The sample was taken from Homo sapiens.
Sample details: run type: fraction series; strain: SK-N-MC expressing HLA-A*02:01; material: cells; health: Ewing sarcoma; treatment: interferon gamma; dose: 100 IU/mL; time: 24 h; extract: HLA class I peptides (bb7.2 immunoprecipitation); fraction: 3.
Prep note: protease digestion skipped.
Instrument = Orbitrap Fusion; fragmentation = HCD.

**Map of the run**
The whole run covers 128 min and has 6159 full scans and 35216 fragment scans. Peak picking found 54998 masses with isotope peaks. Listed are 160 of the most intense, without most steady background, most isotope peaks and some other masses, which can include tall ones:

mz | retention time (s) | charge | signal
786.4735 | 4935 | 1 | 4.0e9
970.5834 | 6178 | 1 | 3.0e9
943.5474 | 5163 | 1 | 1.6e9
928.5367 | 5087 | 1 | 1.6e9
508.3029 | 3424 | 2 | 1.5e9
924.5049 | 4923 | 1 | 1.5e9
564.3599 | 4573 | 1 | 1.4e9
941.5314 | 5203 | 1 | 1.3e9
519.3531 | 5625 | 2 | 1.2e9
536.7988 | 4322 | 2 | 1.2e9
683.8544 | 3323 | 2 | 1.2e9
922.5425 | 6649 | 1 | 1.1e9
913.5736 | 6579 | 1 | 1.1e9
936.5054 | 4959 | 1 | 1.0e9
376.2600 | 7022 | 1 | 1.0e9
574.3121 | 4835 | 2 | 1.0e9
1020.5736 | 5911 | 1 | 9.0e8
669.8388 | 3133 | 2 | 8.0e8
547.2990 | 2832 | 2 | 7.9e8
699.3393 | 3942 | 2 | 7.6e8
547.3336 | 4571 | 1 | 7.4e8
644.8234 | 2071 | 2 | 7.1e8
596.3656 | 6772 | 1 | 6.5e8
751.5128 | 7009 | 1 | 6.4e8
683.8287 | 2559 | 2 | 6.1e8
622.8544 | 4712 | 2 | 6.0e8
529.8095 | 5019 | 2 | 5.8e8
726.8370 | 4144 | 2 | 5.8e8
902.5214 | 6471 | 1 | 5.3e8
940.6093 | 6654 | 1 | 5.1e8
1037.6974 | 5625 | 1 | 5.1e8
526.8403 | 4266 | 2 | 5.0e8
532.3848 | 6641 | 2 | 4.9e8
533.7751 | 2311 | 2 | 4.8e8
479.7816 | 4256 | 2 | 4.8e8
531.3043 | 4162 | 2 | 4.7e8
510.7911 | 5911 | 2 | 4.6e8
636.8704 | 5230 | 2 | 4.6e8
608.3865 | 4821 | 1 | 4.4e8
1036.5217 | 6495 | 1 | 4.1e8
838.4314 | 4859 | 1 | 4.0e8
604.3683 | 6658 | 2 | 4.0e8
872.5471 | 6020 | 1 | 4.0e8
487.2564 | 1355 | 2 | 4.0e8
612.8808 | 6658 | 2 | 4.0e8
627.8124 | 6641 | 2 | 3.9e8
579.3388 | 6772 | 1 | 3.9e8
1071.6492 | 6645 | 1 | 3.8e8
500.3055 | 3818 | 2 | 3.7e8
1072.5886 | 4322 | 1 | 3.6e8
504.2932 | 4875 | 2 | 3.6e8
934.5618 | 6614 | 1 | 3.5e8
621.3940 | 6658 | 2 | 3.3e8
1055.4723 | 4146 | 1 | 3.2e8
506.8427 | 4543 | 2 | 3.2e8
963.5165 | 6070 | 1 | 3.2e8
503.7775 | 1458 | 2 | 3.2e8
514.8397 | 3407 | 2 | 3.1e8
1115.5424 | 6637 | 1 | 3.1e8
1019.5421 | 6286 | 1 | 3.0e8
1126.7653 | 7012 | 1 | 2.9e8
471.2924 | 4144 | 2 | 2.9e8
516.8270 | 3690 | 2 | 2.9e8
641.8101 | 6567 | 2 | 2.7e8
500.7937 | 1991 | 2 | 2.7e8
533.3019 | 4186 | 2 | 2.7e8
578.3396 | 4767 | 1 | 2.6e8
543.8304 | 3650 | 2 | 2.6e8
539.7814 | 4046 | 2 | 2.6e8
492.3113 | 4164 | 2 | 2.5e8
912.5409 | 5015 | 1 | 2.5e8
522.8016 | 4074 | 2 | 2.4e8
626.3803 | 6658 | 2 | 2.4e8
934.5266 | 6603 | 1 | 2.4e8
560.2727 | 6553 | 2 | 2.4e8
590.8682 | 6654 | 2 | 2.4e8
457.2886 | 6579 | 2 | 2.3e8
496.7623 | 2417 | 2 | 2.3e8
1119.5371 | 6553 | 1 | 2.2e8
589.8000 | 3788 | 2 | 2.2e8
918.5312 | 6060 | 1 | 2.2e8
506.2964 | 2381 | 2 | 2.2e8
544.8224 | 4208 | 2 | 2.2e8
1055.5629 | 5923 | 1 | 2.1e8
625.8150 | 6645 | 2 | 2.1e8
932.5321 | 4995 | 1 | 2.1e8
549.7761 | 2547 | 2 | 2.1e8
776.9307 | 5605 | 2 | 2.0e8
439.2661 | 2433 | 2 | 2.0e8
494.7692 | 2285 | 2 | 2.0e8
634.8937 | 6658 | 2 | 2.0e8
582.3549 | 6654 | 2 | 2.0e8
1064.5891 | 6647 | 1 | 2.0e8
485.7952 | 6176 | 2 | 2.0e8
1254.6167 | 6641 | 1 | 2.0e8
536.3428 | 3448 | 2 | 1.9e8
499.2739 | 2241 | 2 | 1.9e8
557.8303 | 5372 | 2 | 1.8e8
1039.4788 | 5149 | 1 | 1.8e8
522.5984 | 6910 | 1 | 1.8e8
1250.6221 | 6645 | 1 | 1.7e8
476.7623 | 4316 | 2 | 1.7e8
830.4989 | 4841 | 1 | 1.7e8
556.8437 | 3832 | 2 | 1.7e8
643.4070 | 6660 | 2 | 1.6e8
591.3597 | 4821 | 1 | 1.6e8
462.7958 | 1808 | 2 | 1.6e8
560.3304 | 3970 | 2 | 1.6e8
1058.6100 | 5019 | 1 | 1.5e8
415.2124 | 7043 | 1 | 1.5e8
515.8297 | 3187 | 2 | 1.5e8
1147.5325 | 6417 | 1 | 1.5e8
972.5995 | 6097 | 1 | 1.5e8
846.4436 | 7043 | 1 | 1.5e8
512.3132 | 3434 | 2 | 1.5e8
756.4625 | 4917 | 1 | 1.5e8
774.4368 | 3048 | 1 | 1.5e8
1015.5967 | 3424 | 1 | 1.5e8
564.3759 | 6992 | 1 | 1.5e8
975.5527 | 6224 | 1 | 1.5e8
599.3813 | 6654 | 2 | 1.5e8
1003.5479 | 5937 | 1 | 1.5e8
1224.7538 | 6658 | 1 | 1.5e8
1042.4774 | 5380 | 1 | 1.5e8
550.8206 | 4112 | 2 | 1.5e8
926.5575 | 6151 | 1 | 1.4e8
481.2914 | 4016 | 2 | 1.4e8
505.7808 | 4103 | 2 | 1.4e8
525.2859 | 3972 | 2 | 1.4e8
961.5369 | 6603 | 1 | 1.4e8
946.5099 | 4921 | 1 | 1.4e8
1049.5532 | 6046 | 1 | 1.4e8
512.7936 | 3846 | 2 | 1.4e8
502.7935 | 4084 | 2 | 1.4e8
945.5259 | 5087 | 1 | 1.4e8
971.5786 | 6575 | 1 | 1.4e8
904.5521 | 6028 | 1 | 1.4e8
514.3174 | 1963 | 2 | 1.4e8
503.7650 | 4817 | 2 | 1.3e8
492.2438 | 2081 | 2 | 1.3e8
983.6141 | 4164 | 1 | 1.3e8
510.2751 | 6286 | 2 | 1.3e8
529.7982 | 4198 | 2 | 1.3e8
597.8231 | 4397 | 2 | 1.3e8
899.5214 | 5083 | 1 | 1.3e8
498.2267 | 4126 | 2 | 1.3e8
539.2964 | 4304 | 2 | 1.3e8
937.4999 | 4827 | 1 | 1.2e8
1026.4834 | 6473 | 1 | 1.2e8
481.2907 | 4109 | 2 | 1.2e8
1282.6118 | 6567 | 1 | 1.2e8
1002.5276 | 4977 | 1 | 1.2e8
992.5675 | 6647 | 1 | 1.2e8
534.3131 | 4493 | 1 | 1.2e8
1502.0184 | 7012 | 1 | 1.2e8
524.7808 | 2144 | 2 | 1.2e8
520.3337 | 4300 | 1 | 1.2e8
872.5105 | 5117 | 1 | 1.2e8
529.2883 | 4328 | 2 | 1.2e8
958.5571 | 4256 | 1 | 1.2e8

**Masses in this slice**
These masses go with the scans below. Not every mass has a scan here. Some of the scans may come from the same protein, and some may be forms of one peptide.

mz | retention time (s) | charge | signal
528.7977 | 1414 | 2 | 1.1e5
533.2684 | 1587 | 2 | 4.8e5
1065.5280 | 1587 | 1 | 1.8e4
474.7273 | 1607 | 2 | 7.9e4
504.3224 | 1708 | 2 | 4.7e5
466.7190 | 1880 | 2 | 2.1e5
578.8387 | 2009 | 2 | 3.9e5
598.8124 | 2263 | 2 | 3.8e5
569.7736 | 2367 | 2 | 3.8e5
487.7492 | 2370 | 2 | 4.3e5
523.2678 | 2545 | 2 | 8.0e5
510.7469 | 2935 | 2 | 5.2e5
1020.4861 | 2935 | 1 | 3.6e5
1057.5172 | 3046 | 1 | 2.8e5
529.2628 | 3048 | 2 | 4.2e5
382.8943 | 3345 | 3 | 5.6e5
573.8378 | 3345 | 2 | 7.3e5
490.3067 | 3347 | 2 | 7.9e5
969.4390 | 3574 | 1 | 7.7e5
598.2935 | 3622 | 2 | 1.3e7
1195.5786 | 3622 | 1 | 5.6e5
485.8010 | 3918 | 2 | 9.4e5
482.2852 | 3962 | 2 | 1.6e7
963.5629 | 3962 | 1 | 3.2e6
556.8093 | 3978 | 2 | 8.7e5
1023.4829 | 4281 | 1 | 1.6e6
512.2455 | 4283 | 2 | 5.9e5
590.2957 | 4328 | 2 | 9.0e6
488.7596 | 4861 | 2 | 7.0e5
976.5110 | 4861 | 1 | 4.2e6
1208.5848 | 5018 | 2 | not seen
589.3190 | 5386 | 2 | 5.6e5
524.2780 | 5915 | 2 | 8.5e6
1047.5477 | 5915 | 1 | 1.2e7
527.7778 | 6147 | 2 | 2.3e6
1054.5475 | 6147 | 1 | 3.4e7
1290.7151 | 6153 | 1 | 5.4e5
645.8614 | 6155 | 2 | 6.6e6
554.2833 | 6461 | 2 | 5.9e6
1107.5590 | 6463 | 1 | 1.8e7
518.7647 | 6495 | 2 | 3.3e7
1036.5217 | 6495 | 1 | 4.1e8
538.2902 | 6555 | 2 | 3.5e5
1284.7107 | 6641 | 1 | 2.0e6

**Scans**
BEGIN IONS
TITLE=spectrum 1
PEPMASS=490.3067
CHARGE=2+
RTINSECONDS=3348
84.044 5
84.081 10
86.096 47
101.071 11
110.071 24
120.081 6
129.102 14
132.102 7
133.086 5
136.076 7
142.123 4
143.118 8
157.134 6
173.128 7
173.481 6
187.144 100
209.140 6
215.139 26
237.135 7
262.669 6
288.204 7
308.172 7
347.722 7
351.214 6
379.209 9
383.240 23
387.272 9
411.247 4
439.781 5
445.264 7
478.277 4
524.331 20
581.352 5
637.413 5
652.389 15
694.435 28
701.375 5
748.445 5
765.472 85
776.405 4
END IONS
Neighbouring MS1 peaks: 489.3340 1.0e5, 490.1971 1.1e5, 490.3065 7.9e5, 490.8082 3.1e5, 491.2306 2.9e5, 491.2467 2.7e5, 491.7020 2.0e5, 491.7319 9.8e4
Interpreted peaks:
86.10  Imm-L/I
110.07  Imm-H
132.10  y1
187.14  a2
209.14  int HV-28
215.14  b2
237.14  int HV
262.67  y4^2+
288.20  y2
308.17  int GLH
347.72  y6^2+
379.21  int AGLH
383.24  y7^2+
387.27  y3
439.78  y8^2+
524.33  y4
637.41  y5
694.44  y6
748.45  y7-17
765.47  y7
Call: TLAGLHVRL, probability 0.99
Source protein: E3 ubiquitin-protein ligase UBR1 (UBR1, Q8IWV7)

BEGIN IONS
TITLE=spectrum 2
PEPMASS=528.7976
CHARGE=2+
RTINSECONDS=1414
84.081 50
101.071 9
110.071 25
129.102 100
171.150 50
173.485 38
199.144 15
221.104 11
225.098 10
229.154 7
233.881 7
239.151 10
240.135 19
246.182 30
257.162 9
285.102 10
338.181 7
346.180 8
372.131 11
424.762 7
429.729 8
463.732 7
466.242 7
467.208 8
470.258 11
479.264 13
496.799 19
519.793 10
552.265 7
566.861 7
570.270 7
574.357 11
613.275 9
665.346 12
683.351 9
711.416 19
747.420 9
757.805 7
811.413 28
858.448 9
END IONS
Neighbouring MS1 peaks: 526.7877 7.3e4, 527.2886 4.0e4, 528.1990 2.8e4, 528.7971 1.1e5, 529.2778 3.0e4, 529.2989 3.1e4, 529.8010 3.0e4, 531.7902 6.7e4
Interpreted peaks:
84.08  Imm-K-17
101.07  Imm-Q
110.07  Imm-H
171.15  a2
199.14  b2
225.10  int HS
229.15  y2-17
246.18  y2
257.16  int QK
285.10  int M[+15.9949]H
338.18  int HSI
346.18  b3
372.13  int M[+15.9949]HS
429.73  y7^2+
466.24  int HSIQ
470.26  b8^2+
479.26  y8^2+
496.80  precursor-64^2+
519.79  precursor-18^2+
552.27  b5-18
570.27  b5
574.36  y5
665.35  b6-18
683.35  b6
711.42  y6
747.42  b7-64
811.41  b7
858.45  y7
Call: VVM[+15.9949]HSIQKV, probability 0.99
Source protein: Ciliogenesis and planar polarity effector 1 (CPLANE1, Q9H799)

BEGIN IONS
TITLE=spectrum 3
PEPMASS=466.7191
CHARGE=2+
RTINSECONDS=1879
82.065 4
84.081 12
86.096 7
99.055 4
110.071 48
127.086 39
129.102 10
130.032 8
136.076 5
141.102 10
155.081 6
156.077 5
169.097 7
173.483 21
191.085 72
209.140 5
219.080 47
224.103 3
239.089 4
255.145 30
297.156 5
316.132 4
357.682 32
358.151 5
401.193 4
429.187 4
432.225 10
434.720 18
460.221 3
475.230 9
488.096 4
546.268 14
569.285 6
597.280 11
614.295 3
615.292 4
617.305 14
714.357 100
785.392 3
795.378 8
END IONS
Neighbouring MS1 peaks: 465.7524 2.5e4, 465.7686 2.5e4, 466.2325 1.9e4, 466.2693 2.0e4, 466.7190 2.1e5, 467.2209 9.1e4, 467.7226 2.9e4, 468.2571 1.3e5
Interpreted peaks:
110.07  Imm-H
136.08  Imm-Y
141.10  int AP-28
155.08  b2-64
169.10  int AP
191.09  a2
219.08  b2
255.15  y2
297.16  int PAAG
316.13  b3
357.68  y7^2+
358.15  int GYH
429.19  int AGYH
434.72  precursor-64^2+
460.22  int PAAGY
475.23  y4
546.27  y5
597.28  int PAAGYH
614.30  b7-64
617.31  y6
714.36  y7
785.39  y8
Call: M[+15.9949]APAAGYHV, probability 0.99
Source protein: Gem-associated protein 5 (GEMIN5, Q8TEQ6)

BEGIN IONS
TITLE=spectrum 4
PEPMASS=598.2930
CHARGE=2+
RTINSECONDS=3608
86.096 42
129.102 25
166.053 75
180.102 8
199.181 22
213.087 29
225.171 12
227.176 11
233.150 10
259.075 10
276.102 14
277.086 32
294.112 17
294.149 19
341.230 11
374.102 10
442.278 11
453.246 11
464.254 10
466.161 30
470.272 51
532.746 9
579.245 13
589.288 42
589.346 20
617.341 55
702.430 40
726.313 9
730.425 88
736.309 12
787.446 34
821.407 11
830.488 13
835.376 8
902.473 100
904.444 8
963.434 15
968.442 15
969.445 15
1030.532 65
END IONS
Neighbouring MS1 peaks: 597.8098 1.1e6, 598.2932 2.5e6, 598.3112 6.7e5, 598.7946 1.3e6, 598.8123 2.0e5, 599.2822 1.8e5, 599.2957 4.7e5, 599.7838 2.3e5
Interpreted peaks:
86.10  Imm-L/I
166.05  y1
276.10  y2-18
277.09  y2-17
294.11  y2
341.23  b3
442.28  a4
453.25  b4-17
466.16  y4
470.27  b4
579.25  y5
589.29  precursor-18^2+
589.35  a5
617.34  b5
702.43  a6
726.31  y6
730.43  b6
787.45  b7
902.47  b8
1030.53  b9
Call: RLAEFLGDQM[+15.9949], probability 0.99
Source protein: DNA polymerase epsilon catalytic subunit A (POLE, Q07864)

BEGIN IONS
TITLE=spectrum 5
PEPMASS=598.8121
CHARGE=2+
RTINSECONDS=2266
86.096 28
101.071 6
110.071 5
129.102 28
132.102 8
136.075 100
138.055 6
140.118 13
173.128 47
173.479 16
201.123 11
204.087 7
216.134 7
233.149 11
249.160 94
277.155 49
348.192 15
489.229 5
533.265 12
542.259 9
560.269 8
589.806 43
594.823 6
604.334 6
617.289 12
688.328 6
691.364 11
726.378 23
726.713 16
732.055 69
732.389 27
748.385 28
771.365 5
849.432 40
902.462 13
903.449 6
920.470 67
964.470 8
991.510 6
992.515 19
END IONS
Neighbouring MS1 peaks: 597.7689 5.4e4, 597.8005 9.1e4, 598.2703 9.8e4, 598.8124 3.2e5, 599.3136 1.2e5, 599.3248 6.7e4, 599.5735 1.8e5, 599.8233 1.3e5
Interpreted peaks:
86.10  Imm-L/I
101.07  Imm-Q
132.10  y1
136.08  Imm-Y
216.13  int SK
233.15  y2
249.16  a2
277.16  b2
348.19  b3
533.27  b10^2+
589.81  precursor-18^2+
604.33  y5
691.36  y6
748.39  y7
849.43  y8
902.46  y9-18
903.45  y9-17
920.47  y9
964.47  b9
Call: YLATGSKDQTI, probability 0.99
Source protein: Gem-associated protein 5 (GEMIN5, Q8TEQ6)

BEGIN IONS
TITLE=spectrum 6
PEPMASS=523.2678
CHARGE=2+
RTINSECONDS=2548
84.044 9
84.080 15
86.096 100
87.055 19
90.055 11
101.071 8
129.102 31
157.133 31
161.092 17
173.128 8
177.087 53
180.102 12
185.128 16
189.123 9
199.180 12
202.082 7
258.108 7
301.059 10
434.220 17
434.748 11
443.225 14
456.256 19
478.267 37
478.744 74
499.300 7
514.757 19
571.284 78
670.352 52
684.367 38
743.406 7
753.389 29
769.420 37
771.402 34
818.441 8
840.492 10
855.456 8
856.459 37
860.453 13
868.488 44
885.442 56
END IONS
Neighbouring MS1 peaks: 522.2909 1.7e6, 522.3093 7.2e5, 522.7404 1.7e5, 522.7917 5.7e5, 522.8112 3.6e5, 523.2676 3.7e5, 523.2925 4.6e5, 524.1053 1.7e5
Interpreted peaks:
86.10  Imm-L/I
87.06  Imm-N
90.06  y1
157.13  int LA-28
161.09  y2
185.13  int LA
202.08  int SN
258.11  y3-17
434.22  b8-18^2+
443.23  b8^2+
456.26  b4
478.74  b9^2+
514.76  precursor-17^2+
571.28  b5
684.37  b6
743.41  a7
753.39  b7-18
771.40  b7
885.44  b8
Call: RLADDLSNAA, probability 0.99
Source protein: Magnesium transporter MRS2 homolog, mitochondrial (MRS2, Q9HD23)

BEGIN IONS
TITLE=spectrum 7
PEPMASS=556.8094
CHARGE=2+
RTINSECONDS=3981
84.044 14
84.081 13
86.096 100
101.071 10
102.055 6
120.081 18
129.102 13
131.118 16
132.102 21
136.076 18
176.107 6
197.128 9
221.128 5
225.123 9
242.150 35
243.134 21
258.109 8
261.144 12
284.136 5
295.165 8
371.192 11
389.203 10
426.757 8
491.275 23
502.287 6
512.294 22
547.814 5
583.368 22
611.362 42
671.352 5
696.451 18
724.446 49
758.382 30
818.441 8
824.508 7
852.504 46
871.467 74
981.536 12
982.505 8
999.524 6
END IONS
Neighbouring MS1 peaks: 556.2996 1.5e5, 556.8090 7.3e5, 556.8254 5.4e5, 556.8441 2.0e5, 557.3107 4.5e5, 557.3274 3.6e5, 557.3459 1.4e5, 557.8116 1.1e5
Interpreted peaks:
84.04  Imm-Q-17
86.10  Imm-L/I
101.07  Imm-Q
132.10  y1
136.08  Imm-Y
225.12  b2-17
242.15  b2
295.17  y2
671.35  y5
758.38  y6
871.47  y7
982.51  y8-17
999.52  y8
Call: IQLSGRYYL, probability 0.99
Source protein: Rap guanine nucleotide exchange factor 2 (RAPGEF2, Q9Y4G8)
Likely also present: RIQNVIQEL, charge 2, m/z 556.83; its peaks: y2 261.14, y3 389.20, y4 502.29, b4 512.29, b5 611.36, b6 724.45, b7 852.50

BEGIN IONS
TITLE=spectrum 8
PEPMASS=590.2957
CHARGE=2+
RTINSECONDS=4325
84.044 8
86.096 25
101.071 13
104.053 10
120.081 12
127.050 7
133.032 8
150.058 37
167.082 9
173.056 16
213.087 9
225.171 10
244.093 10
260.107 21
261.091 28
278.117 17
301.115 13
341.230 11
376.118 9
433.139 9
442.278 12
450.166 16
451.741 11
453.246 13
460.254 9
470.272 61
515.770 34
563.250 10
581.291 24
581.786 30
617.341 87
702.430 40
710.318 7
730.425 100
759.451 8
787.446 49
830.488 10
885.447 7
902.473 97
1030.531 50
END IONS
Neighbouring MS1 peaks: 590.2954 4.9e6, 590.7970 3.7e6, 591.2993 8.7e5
Against scan 4, the neutral mass is about 15.99 Da lighter. Shared peaks include scan 4's b3, b4, b5, b6, b7, b8 and b9. Shifted by that mass: scan 4's y1 to 150.06, y2 to 278.12, y4 to 450.17, y5 to 563.25, y6 to 710.32.
Interpreted peaks:
84.04  Imm-E-18
86.10  Imm-L/I
101.07  Imm-Q
104.05  Imm-M
120.08  Imm-F
150.06  y1
173.06  int GD
244.09  int DQ
260.11  y2-18
261.09  y2-17
278.12  y2
301.12  int GDQ
341.23  b3
376.12  y3-17
433.14  y4-17
442.28  a4
450.17  y4
451.74  b8^2+
453.25  b4-17
470.27  b4
515.77  b9^2+
563.25  y5
581.29  precursor-18^2+
581.79  precursor-17^2+
617.34  b5
702.43  a6
710.32  y6
730.43  b6
759.45  a7
787.45  b7
885.45  b8-17
902.47  b8
1030.53  b9
Call: RLAEFLGDQM, probability 0.99
Source protein: DNA polymerase epsilon catalytic subunit A (POLE, Q07864)

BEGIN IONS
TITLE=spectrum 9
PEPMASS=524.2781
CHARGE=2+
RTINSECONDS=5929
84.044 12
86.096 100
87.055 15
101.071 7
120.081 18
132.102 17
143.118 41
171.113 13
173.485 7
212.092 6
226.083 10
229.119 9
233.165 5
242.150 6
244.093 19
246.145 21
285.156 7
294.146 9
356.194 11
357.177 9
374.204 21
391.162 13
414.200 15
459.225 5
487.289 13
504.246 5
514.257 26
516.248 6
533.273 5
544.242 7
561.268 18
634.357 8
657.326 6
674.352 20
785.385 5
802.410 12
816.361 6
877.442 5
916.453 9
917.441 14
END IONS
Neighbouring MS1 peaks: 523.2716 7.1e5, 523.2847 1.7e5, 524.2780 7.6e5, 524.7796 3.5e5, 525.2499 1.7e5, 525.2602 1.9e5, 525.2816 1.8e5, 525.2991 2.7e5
Interpreted peaks:
84.04  Imm-E-18
86.10  Imm-L/I
87.06  Imm-N
101.07  Imm-Q
120.08  Imm-F
132.10  y1
143.12  a2
171.11  b2
226.08  int NE-18
229.12  y2-17
242.15  int IQ
244.09  int NE
246.15  y2
285.16  b3
356.19  y3-18
357.18  y3-17
374.20  y3
391.16  int NEF
414.20  b4
487.29  y4
504.25  int LNEF
533.27  a5
544.24  b5-17
561.27  b5
634.36  y5
657.33  b6-17
674.35  b6
785.39  b7-17
802.41  b7
877.44  y7
916.45  b8
Call: GLNEFIQNL, probability 0.99
Source protein: Serine/threonine-protein kinase Sgk3 (SGK3, Q96BR1)

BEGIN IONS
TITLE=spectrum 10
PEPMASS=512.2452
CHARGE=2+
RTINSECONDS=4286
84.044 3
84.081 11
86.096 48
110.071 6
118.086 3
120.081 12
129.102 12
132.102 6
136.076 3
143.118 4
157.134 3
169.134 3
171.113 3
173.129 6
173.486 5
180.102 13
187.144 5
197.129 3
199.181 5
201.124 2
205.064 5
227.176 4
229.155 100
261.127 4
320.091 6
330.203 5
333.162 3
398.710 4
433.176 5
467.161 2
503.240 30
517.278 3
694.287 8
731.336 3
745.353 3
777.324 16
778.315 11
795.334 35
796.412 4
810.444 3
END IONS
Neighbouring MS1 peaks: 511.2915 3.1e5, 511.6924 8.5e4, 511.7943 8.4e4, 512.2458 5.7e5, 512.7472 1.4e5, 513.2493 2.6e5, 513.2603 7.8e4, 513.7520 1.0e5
Interpreted peaks:
86.10  Imm-L/I
120.08  Imm-F
132.10  y1
197.13  b2-64
205.06  int M[+15.9949]G
229.16  y2
261.13  b2
320.09  int M[+15.9949]GD
330.20  y3
433.18  b4
467.16  int M[+15.9949]GDF
503.24  precursor-18^2+
694.29  b6
731.34  b7-64
745.35  y7-18
777.32  b7-18
778.32  b7-17
795.33  b7
Call: IM[+15.9949]GDFNTPL, probability 0.99
Source protein: LINE-1 retrotransposable element ORF2 protein (O00370)

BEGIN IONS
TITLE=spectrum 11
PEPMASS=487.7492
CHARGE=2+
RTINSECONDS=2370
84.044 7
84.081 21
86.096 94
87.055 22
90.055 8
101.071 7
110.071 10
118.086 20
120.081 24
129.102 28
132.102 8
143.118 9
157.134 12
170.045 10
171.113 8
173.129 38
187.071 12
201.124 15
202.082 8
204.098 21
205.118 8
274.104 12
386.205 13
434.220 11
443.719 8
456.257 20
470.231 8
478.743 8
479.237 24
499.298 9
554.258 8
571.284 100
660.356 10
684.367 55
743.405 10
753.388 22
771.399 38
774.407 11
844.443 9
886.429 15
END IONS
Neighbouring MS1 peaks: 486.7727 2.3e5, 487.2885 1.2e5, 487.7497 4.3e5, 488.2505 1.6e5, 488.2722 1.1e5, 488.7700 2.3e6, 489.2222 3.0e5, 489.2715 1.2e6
Compared with scan 6, this peptide measures about 71.04 Da lighter. The peaks in common include that scan's b4, b5, b6, b7 and y1.
Interpreted peaks:
86.10  Imm-L/I
87.06  Imm-N
90.06  y1
173.13  int LS-28
187.07  y2-17
201.12  int LS
202.08  int SN
204.10  y2
274.10  y3-17
386.21  b7^2+
434.22  b8-18^2+
456.26  b4
478.74  precursor-18^2+
479.24  precursor-17^2+
554.26  b5-17
571.28  b5
684.37  b6
743.41  a7
753.39  b7-18
771.40  b7
Call: RLADDLSNA, probability 0.99
Source protein: Magnesium transporter MRS2 homolog, mitochondrial (MRS2, Q9HD23)

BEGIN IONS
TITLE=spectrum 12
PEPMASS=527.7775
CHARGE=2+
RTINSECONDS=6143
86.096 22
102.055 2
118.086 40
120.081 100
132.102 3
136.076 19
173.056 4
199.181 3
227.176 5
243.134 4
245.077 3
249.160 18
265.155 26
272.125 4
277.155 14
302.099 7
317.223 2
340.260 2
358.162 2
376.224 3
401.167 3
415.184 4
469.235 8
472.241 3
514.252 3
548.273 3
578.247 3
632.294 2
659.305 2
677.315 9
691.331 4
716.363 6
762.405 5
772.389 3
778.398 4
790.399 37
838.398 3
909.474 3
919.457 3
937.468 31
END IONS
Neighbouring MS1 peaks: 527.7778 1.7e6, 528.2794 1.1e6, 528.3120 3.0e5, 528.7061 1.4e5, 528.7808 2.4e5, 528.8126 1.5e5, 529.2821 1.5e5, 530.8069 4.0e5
Interpreted peaks:
86.10  Imm-L/I
102.06  Imm-E
118.09  y1
120.08  Imm-F
136.08  Imm-Y
173.06  int GD
243.13  int EL
245.08  int DE
249.16  a2
265.16  y2
272.13  int VGD
277.16  b2
302.10  int GDE
358.16  int DEL
376.22  b3
401.17  int VGDE
415.18  int GDEL
548.27  b5
659.31  b6-18
677.32  b6
762.41  a7
772.39  b7-18
778.40  y7
790.40  b7
909.47  a8
919.46  b8-18
937.47  b8
Call: YLVGDELFV, probability 0.99
Source protein: Serine/threonine-protein kinase PAK 2 (PAK2, Q13177)

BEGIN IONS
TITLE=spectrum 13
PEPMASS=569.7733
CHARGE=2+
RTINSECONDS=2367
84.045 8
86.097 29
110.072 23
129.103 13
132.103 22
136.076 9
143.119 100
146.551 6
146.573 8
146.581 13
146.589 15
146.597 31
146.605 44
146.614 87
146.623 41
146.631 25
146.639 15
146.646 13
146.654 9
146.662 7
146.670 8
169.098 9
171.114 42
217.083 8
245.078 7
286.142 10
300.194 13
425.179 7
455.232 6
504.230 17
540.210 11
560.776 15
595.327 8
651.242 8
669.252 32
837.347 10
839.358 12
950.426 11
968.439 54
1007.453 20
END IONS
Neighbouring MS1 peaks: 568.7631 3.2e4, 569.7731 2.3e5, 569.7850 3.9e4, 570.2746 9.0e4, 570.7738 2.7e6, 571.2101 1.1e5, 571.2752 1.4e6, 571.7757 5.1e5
Interpreted peaks:
84.05  Imm-E-18
86.10  Imm-L/I
110.07  Imm-H
132.10  y1
143.12  a2
169.10  int PA
171.11  b2
217.08  int DE-28
245.08  int DE
286.14  b3
300.19  y3
425.18  int EGHT
504.23  b10^2+
560.78  precursor-18^2+
595.33  y6
839.36  b8
950.43  y9-18
968.44  y9
1007.45  b10
Call: AVDEEGHTPAL, probability 0.99
Source protein: Serine/threonine-protein phosphatase 6 regulatory ankyrin repeat subunit C (ANKRD52, Q8NB46)

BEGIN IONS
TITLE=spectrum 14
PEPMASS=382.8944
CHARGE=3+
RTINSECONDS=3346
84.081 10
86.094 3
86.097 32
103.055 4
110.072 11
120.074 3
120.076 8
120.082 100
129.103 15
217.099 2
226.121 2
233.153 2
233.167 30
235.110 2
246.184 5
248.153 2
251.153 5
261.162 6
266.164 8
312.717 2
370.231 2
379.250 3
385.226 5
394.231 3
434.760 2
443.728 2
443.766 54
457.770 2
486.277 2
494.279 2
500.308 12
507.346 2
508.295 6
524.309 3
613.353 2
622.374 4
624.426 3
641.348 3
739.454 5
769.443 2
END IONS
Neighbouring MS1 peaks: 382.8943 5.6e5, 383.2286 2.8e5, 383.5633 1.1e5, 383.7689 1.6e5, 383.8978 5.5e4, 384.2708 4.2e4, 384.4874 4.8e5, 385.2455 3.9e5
Interpreted peaks:
84.08  Imm-K-17
86.10  Imm-L/I
110.07  Imm-H
120.08  Imm-F
233.17  a2
246.18  y2
251.15  int LH
261.16  b2
266.16  int HK
312.72  y5^2+
370.23  y6^2+
379.25  int KLH
434.76  y7-18^2+
443.77  y7^2+
494.28  int DKLH
500.31  y8^2+
507.35  int KLHK
624.43  y5
739.45  y6
Call: FIFDKLHKV, probability 0.99
Source protein: Pannexin-2 (PANX2, Q96RD6)

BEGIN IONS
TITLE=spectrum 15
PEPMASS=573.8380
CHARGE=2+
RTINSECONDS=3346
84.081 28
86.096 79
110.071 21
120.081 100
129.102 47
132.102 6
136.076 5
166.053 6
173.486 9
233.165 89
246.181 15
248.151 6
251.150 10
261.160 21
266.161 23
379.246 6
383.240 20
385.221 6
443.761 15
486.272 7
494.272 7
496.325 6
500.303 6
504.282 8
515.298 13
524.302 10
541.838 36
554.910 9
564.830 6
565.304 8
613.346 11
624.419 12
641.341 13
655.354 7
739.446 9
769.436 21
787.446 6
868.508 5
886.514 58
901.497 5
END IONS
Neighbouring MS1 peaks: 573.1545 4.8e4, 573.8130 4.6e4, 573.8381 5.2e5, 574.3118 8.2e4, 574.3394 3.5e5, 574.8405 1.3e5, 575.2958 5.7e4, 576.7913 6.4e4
Same neutral mass as scan 14, in a different charge state and at about the same time. Recurring here: scan 14's b2, y2, y5, y6, y7^2+ and y8^2+.
Interpreted peaks:
84.08  Imm-K-17
86.10  Imm-L/I
110.07  Imm-H
120.08  Imm-F
233.17  a2
246.18  y2
251.15  int LH
261.16  b2
266.16  int HK
379.25  int KLH
383.24  y3
443.76  y7^2+
494.27  int DKLH
496.33  y4
500.30  y8^2+
504.28  int IFDK
515.30  b8^2+
564.83  precursor-18^2+
624.42  y5
739.45  y6
868.51  y7-18
886.51  y7
901.50  b7
Call: FIFDKLHKV, probability 0.99
Source protein: Pannexin-2 (PANX2, Q96RD6)

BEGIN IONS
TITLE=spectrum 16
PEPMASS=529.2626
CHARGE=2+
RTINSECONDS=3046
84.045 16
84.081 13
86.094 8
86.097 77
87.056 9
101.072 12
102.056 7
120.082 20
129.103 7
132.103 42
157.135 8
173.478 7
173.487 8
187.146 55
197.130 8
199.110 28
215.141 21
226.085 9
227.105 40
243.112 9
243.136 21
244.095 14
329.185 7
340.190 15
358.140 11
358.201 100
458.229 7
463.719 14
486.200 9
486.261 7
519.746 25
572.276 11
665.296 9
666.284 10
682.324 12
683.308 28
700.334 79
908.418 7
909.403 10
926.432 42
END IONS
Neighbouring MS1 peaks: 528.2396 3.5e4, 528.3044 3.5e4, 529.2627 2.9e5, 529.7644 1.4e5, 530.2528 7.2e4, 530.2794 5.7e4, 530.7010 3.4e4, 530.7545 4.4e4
Interpreted peaks:
84.05  Imm-E-18
86.10  Imm-L/I
87.06  Imm-N
101.07  Imm-Q
102.06  Imm-E
132.10  y1
187.15  a2
197.13  b2-18
199.11  int PE-28
215.14  b2
226.09  int NE-18
227.11  int PE
243.11  int NQ
243.14  y2-18
244.10  int NE
329.19  b3
340.19  y3-18
358.14  int NEN
358.20  y3
458.23  b4
486.20  int NENQ
486.26  y4
572.28  b5
682.32  b6-18
683.31  b6-17
700.33  b6
908.42  b8-18
909.40  b8-17
926.43  b8
Call: TLNENQPEI, probability 0.99
Source protein: Membrane-associated guanylate kinase, WW and PDZ domain-containing protein 3 (MAGI3, Q5TCQ9)

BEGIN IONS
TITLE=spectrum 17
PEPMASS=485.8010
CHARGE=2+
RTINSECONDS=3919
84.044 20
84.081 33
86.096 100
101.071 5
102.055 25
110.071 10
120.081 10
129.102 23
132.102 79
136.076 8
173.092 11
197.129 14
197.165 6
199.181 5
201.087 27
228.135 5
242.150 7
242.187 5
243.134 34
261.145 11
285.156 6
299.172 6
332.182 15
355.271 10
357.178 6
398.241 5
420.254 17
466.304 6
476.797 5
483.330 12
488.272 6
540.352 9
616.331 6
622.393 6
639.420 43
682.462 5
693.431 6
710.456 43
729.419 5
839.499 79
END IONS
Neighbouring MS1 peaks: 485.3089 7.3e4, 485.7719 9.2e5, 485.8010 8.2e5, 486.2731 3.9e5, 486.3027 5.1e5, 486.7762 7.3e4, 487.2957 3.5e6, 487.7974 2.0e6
Interpreted peaks:
84.04  Imm-E-18
84.08  Imm-K-17
86.10  Imm-L/I
101.07  Imm-Q
102.06  Imm-E
132.10  y1
173.09  int AE-28
201.09  int AE
228.14  int GVA
242.15  int LQ
242.19  b2
243.13  y2-18
261.15  y2
285.16  int QGV
299.17  int LQG
332.18  y3
355.27  b3
357.18  int GVAE
398.24  int LQGV
420.25  b8^2+
466.30  b4-17
476.80  precursor-18^2+
483.33  b4
488.27  y5
540.35  b5
616.33  y6
622.39  b6-17
639.42  b6
682.46  a7
693.43  b7-17
710.46  b7
729.42  y7
839.50  b8
Call: KLLQGVAEL, probability 0.99
Source protein: Consortin (CNST, Q6PJW8)

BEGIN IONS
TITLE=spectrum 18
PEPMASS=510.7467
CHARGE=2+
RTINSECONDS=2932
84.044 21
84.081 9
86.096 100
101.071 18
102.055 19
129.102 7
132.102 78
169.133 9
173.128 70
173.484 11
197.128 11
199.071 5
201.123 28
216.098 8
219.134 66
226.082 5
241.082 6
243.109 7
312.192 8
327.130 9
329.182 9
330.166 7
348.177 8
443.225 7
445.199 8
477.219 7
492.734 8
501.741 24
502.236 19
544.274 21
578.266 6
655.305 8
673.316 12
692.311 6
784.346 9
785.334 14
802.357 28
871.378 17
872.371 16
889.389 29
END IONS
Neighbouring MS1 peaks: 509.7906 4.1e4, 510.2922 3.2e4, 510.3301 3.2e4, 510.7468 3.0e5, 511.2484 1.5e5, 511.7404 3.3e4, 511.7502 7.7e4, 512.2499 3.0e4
Interpreted peaks:
84.04  Imm-E-18
86.10  Imm-L/I
101.07  Imm-Q
102.06  Imm-E
132.10  y1
173.13  a2
201.12  b2
216.10  int NT
219.13  y2
243.11  int QN
329.18  b3
330.17  y3-18
348.18  y3
443.23  b4
477.22  y4
501.74  precursor-18^2+
502.24  precursor-17^2+
544.27  b5
578.27  y5
655.31  b6-18
673.32  b6
692.31  y6
784.35  b7-18
785.33  b7-17
802.36  b7
871.38  b8-18
872.37  b8-17
889.39  b8
Call: SLQNTEESL, probability 0.99
Source protein: Centromere protein M (CENPM, Q9NSP4)

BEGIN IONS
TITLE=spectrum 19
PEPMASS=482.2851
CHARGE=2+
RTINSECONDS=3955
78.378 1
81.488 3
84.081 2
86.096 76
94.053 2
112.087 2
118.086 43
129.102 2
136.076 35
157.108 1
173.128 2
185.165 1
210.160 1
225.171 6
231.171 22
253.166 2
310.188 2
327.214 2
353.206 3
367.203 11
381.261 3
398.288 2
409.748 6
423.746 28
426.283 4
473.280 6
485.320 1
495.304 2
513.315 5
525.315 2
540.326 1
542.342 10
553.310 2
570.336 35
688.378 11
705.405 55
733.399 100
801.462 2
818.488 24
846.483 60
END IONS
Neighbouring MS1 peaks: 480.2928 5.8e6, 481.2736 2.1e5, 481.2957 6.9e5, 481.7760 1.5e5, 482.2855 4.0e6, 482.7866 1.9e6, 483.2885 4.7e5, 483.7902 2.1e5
Interpreted peaks:
86.10  Imm-L/I
112.09  Imm-R-17
118.09  y1
136.08  Imm-Y
231.17  y2
253.17  b2-17
310.19  b3-17
327.21  b3
367.20  b7^2+
398.29  a4
423.75  b8^2+
426.28  b4
473.28  precursor-18^2+
485.32  a5
495.30  b5-18
513.32  b5
542.34  a6
553.31  b6-17
570.34  b6
705.41  a7
733.40  b7
818.49  a8
846.48  b8
Call: RLGVSGYLV, probability 0.99
Source protein: 5'-3' exoribonuclease 1 (XRN1, Q8IZH2)

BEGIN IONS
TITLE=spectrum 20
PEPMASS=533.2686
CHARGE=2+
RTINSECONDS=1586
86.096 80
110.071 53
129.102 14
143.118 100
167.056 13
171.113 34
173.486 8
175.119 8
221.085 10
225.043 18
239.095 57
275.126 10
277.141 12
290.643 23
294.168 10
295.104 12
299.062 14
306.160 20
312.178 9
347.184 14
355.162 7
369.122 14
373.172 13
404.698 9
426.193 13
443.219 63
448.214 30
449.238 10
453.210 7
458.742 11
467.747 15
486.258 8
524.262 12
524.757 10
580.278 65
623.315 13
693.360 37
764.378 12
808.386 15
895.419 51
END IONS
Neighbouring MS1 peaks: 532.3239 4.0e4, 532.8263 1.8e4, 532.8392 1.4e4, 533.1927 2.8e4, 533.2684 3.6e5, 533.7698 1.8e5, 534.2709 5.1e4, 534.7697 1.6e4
Interpreted peaks:
86.10  Imm-L/I
110.07  Imm-H
143.12  a2
171.11  b2
275.13  int HH
290.64  y4^2+
294.17  int HR
306.16  y2
347.18  y5^2+
355.16  b4-18
373.17  b4
404.70  y6^2+
426.19  y3-17
443.22  y3
448.21  y7^2+
453.21  int SDIH
458.74  b8^2+
486.26  b5
524.26  precursor-18^2+
524.76  precursor-17^2+
580.28  y4
623.32  b6
693.36  y5
808.39  y6
895.42  y7
Call: GLSDIHHRM, probability 0.99
Source protein: Abasic site processing protein HMCES (HMCES, Q96FZ2)

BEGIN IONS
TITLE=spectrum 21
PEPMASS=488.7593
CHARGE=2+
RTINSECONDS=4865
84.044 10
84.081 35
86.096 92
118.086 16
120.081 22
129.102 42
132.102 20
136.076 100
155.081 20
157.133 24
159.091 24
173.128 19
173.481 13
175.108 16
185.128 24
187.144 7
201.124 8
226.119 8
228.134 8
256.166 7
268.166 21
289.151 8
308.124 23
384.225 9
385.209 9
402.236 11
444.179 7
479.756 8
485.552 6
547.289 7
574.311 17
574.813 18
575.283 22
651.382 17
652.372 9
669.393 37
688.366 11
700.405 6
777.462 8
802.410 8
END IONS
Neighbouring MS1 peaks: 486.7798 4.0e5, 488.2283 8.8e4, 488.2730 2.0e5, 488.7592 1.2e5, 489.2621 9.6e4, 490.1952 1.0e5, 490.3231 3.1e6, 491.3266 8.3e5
Interpreted peaks:
86.10  Imm-L/I
118.09  y1
136.08  Imm-Y
155.08  int PG
175.11  y2
228.13  int LN
268.17  int PGL
289.15  y3
308.12  b3
384.23  y4-18
385.21  y4-17
402.24  y4
479.76  precursor-18^2+
547.29  a6
575.28  b6
652.37  y7-17
669.39  y7
688.37  b7
802.41  b8
Call: SGYPGLLNGV, probability 0.99
Source protein: WD repeat-containing protein 89 (WDR89, Q96FK6)

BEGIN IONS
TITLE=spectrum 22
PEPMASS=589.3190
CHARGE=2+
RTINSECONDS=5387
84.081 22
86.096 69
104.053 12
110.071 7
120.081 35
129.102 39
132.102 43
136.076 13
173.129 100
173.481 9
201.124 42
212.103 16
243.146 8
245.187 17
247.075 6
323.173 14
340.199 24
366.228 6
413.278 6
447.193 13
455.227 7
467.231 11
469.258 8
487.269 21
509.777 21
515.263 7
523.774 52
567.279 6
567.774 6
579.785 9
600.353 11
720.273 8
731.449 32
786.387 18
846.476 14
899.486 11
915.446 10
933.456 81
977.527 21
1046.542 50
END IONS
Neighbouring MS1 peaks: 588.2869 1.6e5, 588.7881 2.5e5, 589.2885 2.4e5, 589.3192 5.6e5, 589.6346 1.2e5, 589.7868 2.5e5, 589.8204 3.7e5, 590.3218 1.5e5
Interpreted peaks:
84.08  Imm-K-17
86.10  Imm-L/I
104.05  Imm-M
120.08  Imm-F
132.10  y1
173.13  a2
201.12  b2
212.10  int PN
243.15  int NK
245.19  y2
247.08  int MD
340.20  int PNK
366.23  y6^2+
447.19  b4
455.23  int DPNK
467.23  b8^2+
487.27  int PNKF
515.26  b9-17^2+
523.77  b9^2+
600.35  int PNKFL
731.45  y6
786.39  b7
846.48  y7
915.45  b8-18
933.46  b8
977.53  y8
1046.54  b9
Call: SLMDPNKFLL, probability 0.99
Source protein: E3 ubiquitin-protein ligase UBR1 (UBR1, Q8IWV7)

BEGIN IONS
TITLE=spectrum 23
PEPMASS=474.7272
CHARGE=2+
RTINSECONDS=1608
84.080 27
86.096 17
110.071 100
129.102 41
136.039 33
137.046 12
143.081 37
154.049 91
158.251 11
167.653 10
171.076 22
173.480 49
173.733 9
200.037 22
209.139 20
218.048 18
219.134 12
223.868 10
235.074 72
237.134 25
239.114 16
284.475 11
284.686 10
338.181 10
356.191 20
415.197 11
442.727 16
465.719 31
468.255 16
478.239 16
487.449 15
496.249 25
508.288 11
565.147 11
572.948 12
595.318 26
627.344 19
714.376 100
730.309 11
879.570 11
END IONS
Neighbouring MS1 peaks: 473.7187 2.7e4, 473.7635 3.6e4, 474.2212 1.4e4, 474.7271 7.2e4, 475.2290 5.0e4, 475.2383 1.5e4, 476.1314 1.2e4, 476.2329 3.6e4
Interpreted peaks:
86.10  Imm-L/I
110.07  Imm-H
171.08  b2-64
219.13  y2
235.07  b2
338.18  y3-18
356.19  y3
415.20  b8^2+
442.73  precursor-64^2+
465.72  precursor-18^2+
627.34  y6
714.38  y7
Call: SM[+15.9949]SGLTHVT, probability 0.99
Source protein: WD repeat-containing protein 89 (WDR89, Q96FK6)

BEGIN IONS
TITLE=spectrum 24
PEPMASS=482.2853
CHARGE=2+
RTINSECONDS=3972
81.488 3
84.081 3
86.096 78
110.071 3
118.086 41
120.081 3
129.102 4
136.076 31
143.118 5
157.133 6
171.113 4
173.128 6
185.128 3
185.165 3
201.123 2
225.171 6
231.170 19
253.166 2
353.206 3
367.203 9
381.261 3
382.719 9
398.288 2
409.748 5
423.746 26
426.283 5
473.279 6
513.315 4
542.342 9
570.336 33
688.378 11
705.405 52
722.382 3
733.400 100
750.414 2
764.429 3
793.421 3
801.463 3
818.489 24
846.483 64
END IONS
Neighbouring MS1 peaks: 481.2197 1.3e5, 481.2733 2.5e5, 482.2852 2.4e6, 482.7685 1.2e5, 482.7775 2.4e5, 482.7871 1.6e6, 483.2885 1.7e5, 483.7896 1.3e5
Same precursor as scan 19 and at about the same time. The peaks in common include that scan's b5, b6, b7, b7^2+, b8, b8^2+, y1 and y2.
Interpreted peaks:
86.10  Imm-L/I
118.09  y1
136.08  Imm-Y
143.12  int LG-28
171.11  int LG
231.17  y2
253.17  b2-17
367.20  b7^2+
398.29  a4
423.75  b8^2+
426.28  b4
473.28  precursor-18^2+
513.32  b5
542.34  a6
570.34  b6
705.41  a7
733.40  b7
818.49  a8
846.48  b8
Call: RLGVSGYLV, probability 0.99
Source protein: 5'-3' exoribonuclease 1 (XRN1, Q8IZH2)

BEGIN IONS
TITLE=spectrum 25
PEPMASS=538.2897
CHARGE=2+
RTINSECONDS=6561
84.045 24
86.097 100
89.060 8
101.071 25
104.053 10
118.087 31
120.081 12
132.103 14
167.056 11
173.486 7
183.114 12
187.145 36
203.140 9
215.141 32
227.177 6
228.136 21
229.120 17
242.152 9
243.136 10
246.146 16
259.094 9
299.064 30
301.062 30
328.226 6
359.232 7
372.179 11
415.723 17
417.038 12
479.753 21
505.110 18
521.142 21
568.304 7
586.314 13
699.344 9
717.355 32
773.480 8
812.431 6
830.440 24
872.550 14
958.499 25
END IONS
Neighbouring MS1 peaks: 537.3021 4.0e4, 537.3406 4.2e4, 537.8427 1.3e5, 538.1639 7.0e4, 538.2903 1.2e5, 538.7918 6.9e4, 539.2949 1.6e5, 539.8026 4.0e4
Interpreted peaks:
84.05  Imm-E-18
86.10  Imm-L/I
101.07  Imm-Q
104.05  Imm-M
118.09  y1
187.15  a2
215.14  b2
227.18  int LI
228.14  y2-18
229.12  y2-17
242.15  int LQ
243.14  int IE
246.15  y2
259.09  int EE
328.23  b3
359.23  y3
372.18  int IEE
568.30  b5-18
586.31  b5
699.34  b6-18
717.36  b6
812.43  b7-18
830.44  b7
958.50  b8
Call: TLIEEMLQV, probability 0.99
Source protein: E3 ubiquitin-protein ligase UBR1 (UBR1, Q8IWV7)

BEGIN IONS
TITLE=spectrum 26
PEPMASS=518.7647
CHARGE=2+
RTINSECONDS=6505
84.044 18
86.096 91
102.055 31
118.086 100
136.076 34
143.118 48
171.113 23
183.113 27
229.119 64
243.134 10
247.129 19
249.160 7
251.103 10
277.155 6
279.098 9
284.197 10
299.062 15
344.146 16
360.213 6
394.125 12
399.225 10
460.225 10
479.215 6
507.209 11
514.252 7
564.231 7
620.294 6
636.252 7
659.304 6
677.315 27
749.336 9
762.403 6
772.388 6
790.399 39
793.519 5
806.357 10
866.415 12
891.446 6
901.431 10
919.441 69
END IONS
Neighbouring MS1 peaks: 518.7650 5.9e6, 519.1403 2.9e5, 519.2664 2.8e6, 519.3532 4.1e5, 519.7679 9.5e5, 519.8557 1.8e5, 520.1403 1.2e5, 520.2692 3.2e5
Interpreted peaks:
84.04  Imm-E-18
86.10  Imm-L/I
102.06  Imm-E
118.09  y1
136.08  Imm-Y
143.12  a2
171.11  b2
229.12  y2-18
243.13  int LE
247.13  y2
249.16  int YL-28
251.10  int DY-28
277.16  int YL
279.10  int DY
284.20  b3
344.15  int LDD
360.21  y3
394.13  int DDY
399.23  b4
507.21  int LDDY
514.25  b5
620.29  y5-18
659.30  b6-18
677.32  b6
762.40  a7
772.39  b7-18
790.40  b7
866.42  y7
891.45  a8
901.43  b8-18
919.44  b8
Call: GLLDDYLEV, probability 0.99
Source protein: Cyclic AMP-dependent transcription factor ATF-4 (ATF4, P18848)

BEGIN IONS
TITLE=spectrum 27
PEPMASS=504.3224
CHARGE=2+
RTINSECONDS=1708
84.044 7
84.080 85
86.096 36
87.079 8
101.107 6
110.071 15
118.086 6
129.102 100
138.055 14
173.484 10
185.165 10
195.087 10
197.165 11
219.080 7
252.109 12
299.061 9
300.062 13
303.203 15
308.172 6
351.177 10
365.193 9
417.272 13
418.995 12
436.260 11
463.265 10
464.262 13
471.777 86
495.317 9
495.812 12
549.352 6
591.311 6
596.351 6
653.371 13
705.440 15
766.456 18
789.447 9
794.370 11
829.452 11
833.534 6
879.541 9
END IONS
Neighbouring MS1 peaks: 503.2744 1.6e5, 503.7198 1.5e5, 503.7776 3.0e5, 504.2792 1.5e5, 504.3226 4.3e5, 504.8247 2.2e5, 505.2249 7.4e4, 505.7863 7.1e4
Interpreted peaks:
84.08  Imm-K-17
86.10  Imm-L/I
101.11  a1
110.07  Imm-H
118.09  y1
252.11  int GHG
303.20  y3
308.17  int IGH
351.18  int GHGV
365.19  int IGHG
417.27  b8^2+
495.32  precursor-18^2+
495.81  precursor-17^2+
549.35  b5
596.35  y6
653.37  y7
705.44  b7
766.46  y8
833.53  b8
879.54  y9
Call: KLIGHGVKGV, probability 0.99
Source protein: Guanylate-binding protein 6 (GBP6, Q6ZN66)

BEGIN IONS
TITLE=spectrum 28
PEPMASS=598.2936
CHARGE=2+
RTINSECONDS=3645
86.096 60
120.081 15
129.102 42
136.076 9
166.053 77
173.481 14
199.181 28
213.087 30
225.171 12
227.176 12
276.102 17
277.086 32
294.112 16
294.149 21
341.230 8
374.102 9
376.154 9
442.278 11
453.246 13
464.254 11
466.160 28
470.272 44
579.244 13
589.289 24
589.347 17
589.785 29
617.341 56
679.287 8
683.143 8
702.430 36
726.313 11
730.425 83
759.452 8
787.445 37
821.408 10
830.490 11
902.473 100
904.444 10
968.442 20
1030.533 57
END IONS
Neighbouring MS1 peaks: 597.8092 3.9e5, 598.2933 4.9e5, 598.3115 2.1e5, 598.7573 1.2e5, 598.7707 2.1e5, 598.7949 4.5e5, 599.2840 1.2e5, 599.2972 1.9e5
The same precursor as scan 4. The peaks in common include scan 4's b7, b8, b9, y1, y2, y4, y5 and y6.
Interpreted peaks:
86.10  Imm-L/I
120.08  Imm-F
166.05  y1
276.10  y2-18
277.09  y2-17
294.11  y2
341.23  b3
442.28  a4
453.25  b4-17
466.16  y4
470.27  b4
579.24  y5
589.29  precursor-18^2+
589.35  a5
589.79  precursor-17^2+
617.34  b5
702.43  a6
726.31  y6
730.43  b6
759.45  a7
787.45  b7
902.47  b8
1030.53  b9
Call: RLAEFLGDQM[+15.9949], probability 0.99
Source protein: DNA polymerase epsilon catalytic subunit A (POLE, Q07864)

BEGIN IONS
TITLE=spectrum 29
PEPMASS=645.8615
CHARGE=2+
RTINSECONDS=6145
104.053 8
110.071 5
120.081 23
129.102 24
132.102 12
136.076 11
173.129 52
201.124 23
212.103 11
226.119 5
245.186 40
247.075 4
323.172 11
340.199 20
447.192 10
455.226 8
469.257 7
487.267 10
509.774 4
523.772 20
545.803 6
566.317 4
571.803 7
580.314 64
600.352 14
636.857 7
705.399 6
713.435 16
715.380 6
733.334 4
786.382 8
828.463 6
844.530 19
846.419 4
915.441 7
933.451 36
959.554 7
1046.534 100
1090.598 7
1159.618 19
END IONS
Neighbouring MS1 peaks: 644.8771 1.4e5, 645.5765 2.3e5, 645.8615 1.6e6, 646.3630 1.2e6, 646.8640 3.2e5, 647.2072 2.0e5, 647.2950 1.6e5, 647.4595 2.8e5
Compared with scan 22, this peptide measures about 113.09 Da heavier. The peaks in common include that scan's b2, b4, b7, b8, b9, b9^2+, y1 and y2. Shifted by that mass: that scan's y6 to 844.53 (y7 here), y7 to 959.55 (y8 here), y8 to 1090.60 (y9 here).
Interpreted peaks:
104.05  Imm-M
120.08  Imm-F
132.10  y1
173.13  a2
201.12  b2
212.10  int PN
245.19  y2
247.08  int MD
340.20  int PNK
447.19  b4
455.23  int DPNK
487.27  int PNKF
523.77  b9^2+
545.80  y9^2+
571.80  b10-17^2+
580.31  b10^2+
600.35  int PNKFL
636.86  precursor-18^2+
713.44  int PNKFLL
786.38  b7
844.53  y7
915.44  b8-18
933.45  b8
959.55  y8
1046.53  b9
1090.60  y9
1159.62  b10
Call: SLMDPNKFLLL, probability 0.99
Source protein: E3 ubiquitin-protein ligase UBR1 (UBR1, Q8IWV7)

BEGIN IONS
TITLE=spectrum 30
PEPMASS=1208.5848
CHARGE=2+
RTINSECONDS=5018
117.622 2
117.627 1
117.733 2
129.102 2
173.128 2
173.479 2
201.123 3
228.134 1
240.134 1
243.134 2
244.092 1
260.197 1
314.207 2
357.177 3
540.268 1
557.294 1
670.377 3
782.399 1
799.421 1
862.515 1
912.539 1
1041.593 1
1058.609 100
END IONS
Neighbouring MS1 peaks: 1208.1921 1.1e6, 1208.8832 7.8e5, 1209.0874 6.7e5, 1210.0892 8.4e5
Interpreted peaks: none made
Call: not identified

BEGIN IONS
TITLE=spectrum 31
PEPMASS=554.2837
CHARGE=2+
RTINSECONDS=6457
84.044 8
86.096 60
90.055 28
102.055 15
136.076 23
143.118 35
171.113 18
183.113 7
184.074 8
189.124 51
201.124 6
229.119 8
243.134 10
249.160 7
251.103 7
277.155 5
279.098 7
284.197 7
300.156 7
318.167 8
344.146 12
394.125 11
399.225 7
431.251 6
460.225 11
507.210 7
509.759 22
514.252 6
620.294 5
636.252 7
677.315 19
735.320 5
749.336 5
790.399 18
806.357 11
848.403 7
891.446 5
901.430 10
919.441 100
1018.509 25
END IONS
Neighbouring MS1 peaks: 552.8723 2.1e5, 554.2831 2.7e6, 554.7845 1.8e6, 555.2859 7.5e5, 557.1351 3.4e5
Against scan 26, the neutral mass is about 71.04 Da heavier. Shared peaks include that scan's b2, b3, b4, b5, b6, b7 and b8. Moved by the same mass: that scan's y1 to 189.12 (y2 here), y2 to 318.17 (y3 here), y3 to 431.25 (y4 here).
Interpreted peaks:
84.04  Imm-E-18
86.10  Imm-L/I
90.06  y1
102.06  Imm-E
136.08  Imm-Y
143.12  a2
171.11  b2
189.12  y2
201.12  int LD-28
229.12  int LD
243.13  int LE
249.16  int YL-28
251.10  int DY-28
277.16  int YL
279.10  int DY
284.20  b3
300.16  y3-18
318.17  y3
344.15  int LDD
394.13  int DDY
399.23  b4
431.25  y4
507.21  int LDDY
514.25  b5
677.32  b6
790.40  b7
806.36  y7-18
891.45  a8
901.43  b8-18
919.44  b8
1018.51  b9
Call: GLLDDYLEVA, probability 0.99
Source protein: Cyclic AMP-dependent transcription factor ATF-4 (ATF4, P18848)

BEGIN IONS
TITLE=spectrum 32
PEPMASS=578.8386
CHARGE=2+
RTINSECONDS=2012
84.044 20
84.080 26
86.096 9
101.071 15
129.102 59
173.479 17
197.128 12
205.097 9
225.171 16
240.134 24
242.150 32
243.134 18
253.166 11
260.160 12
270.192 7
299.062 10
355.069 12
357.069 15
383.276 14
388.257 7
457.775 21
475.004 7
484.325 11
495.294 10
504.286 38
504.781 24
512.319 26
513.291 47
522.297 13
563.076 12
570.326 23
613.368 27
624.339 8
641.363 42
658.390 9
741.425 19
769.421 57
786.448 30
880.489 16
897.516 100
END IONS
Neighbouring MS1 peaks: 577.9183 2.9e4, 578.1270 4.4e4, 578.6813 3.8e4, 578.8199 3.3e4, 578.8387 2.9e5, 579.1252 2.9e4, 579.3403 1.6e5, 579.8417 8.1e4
Interpreted peaks:
84.04  Imm-E-18
84.08  Imm-K-17
86.10  Imm-L/I
101.07  Imm-Q
242.15  y2-18
243.13  y2-17
253.17  b2-17
260.16  y2
270.19  b2
383.28  b3
388.26  y3
484.33  a4
495.29  b4-17
504.29  b8-18^2+
504.78  b8-17^2+
512.32  b4
513.29  b8^2+
570.33  precursor-17^2+
613.37  a5
624.34  b5-17
641.36  b5
741.43  a6
769.42  b6
880.49  b7-17
897.52  b7
Call: RLIEEQKQI, probability 0.99
Source protein: PX domain-containing protein kinase-like protein (PXK, Q7Z7A4)

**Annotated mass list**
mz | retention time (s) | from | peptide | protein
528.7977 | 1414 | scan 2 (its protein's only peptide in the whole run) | VVM[+15.9949]HSIQKV | CPLANE1 (rests on one peptide)
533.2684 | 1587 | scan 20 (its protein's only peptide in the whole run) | GLSDIHHRM | HMCES (rests on one peptide)
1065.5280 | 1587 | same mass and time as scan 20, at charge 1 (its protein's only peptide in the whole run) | GLSDIHHRM | HMCES (rests on one peptide)
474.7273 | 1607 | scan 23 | SM[+15.9949]SGLTHVT | WDR89
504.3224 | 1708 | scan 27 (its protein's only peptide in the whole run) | KLIGHGVKGV | GBP6 (rests on one peptide)
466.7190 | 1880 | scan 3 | M[+15.9949]APAAGYHV | GEMIN5
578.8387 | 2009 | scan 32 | RLIEEQKQI | PXK
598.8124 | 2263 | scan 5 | YLATGSKDQTI | GEMIN5
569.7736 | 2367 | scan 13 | AVDEEGHTPAL | ANKRD52
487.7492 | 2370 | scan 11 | RLADDLSNA | MRS2
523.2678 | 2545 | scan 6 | RLADDLSNAA | MRS2
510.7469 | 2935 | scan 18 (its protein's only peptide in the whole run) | SLQNTEESL | CENPM (rests on one peptide)
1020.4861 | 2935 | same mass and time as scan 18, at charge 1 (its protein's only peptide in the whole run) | SLQNTEESL | CENPM (rests on one peptide)
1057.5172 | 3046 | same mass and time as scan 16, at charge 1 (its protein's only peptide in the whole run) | TLNENQPEI | MAGI3 (rests on one peptide)
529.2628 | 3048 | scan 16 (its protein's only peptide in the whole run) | TLNENQPEI | MAGI3 (rests on one peptide)
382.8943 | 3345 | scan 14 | FIFDKLHKV | PANX2
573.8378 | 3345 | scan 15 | FIFDKLHKV | PANX2
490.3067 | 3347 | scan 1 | TLAGLHVRL | UBR1
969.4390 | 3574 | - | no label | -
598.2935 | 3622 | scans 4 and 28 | RLAEFLGDQM[+15.9949] | POLE
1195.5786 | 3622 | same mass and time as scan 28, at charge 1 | RLAEFLGDQM[+15.9949] | POLE
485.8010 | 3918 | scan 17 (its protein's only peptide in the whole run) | KLLQGVAEL | CNST (rests on one peptide)
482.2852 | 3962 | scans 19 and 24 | RLGVSGYLV | XRN1
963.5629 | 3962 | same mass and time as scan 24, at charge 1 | RLGVSGYLV | XRN1
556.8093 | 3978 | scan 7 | IQLSGRYYL | RAPGEF2
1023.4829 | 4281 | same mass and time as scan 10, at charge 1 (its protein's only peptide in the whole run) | IM[+15.9949]GDFNTPL | LINE-1 retrotransposable element ORF2 protein (O00370) (rests on one peptide)
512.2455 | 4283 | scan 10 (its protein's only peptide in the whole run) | IM[+15.9949]GDFNTPL | LINE-1 retrotransposable element ORF2 protein (O00370) (rests on one peptide)
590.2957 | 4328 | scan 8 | RLAEFLGDQM | POLE
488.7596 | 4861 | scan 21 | SGYPGLLNGV | WDR89
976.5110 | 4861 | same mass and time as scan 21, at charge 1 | SGYPGLLNGV | WDR89
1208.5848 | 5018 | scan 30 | no label | -
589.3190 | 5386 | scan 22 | SLMDPNKFLL | UBR1
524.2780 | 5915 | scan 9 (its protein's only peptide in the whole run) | GLNEFIQNL | SGK3 (rests on one peptide)
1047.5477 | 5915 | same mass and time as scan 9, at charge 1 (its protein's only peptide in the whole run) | GLNEFIQNL | SGK3 (rests on one peptide)
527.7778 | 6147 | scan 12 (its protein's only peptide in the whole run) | YLVGDELFV | PAK2 (rests on one peptide)
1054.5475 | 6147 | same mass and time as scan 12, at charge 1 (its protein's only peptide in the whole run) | YLVGDELFV | PAK2 (rests on one peptide)
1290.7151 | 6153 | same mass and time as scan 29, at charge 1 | SLMDPNKFLLL | UBR1
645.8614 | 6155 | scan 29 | SLMDPNKFLLL | UBR1
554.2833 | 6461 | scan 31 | GLLDDYLEVA | ATF4
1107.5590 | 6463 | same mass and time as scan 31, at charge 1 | GLLDDYLEVA | ATF4
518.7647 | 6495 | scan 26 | GLLDDYLEV | ATF4
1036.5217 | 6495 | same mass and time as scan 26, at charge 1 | GLLDDYLEV | ATF4
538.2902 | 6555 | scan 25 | TLIEEMLQV | UBR1
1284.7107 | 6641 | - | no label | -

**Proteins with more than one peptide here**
- Scans 1, 22, 25 and 29: 4 peptides of E3 ubiquitin-protein ligase UBR1 (UBR1, Q8IWV7). These scans cover residues 614-622, 700-710 and 738-746 of its 1749 residues.
- Scans 3 and 5: 2 peptides of Gem-associated protein 5 (GEMIN5, Q8TEQ6). These scans cover residues 241-251 and 952-960 of its 1508 residues.
- Scans 6 and 11: 2 peptides of Magnesium transporter MRS2 homolog, mitochondrial (MRS2, Q9HD23). These scans cover residues 301-310 of its 443 residues.
- Scans 21 and 23: 2 peptides of WD repeat-containing protein 89 (WDR89, Q96FK6). These scans cover residues 67-76 and 306-314 of its 387 residues.
- Scans 26 and 31: 2 peptides of Cyclic AMP-dependent transcription factor ATF-4 (ATF4, P18848). These scans cover residues 32-41 of its 351 residues.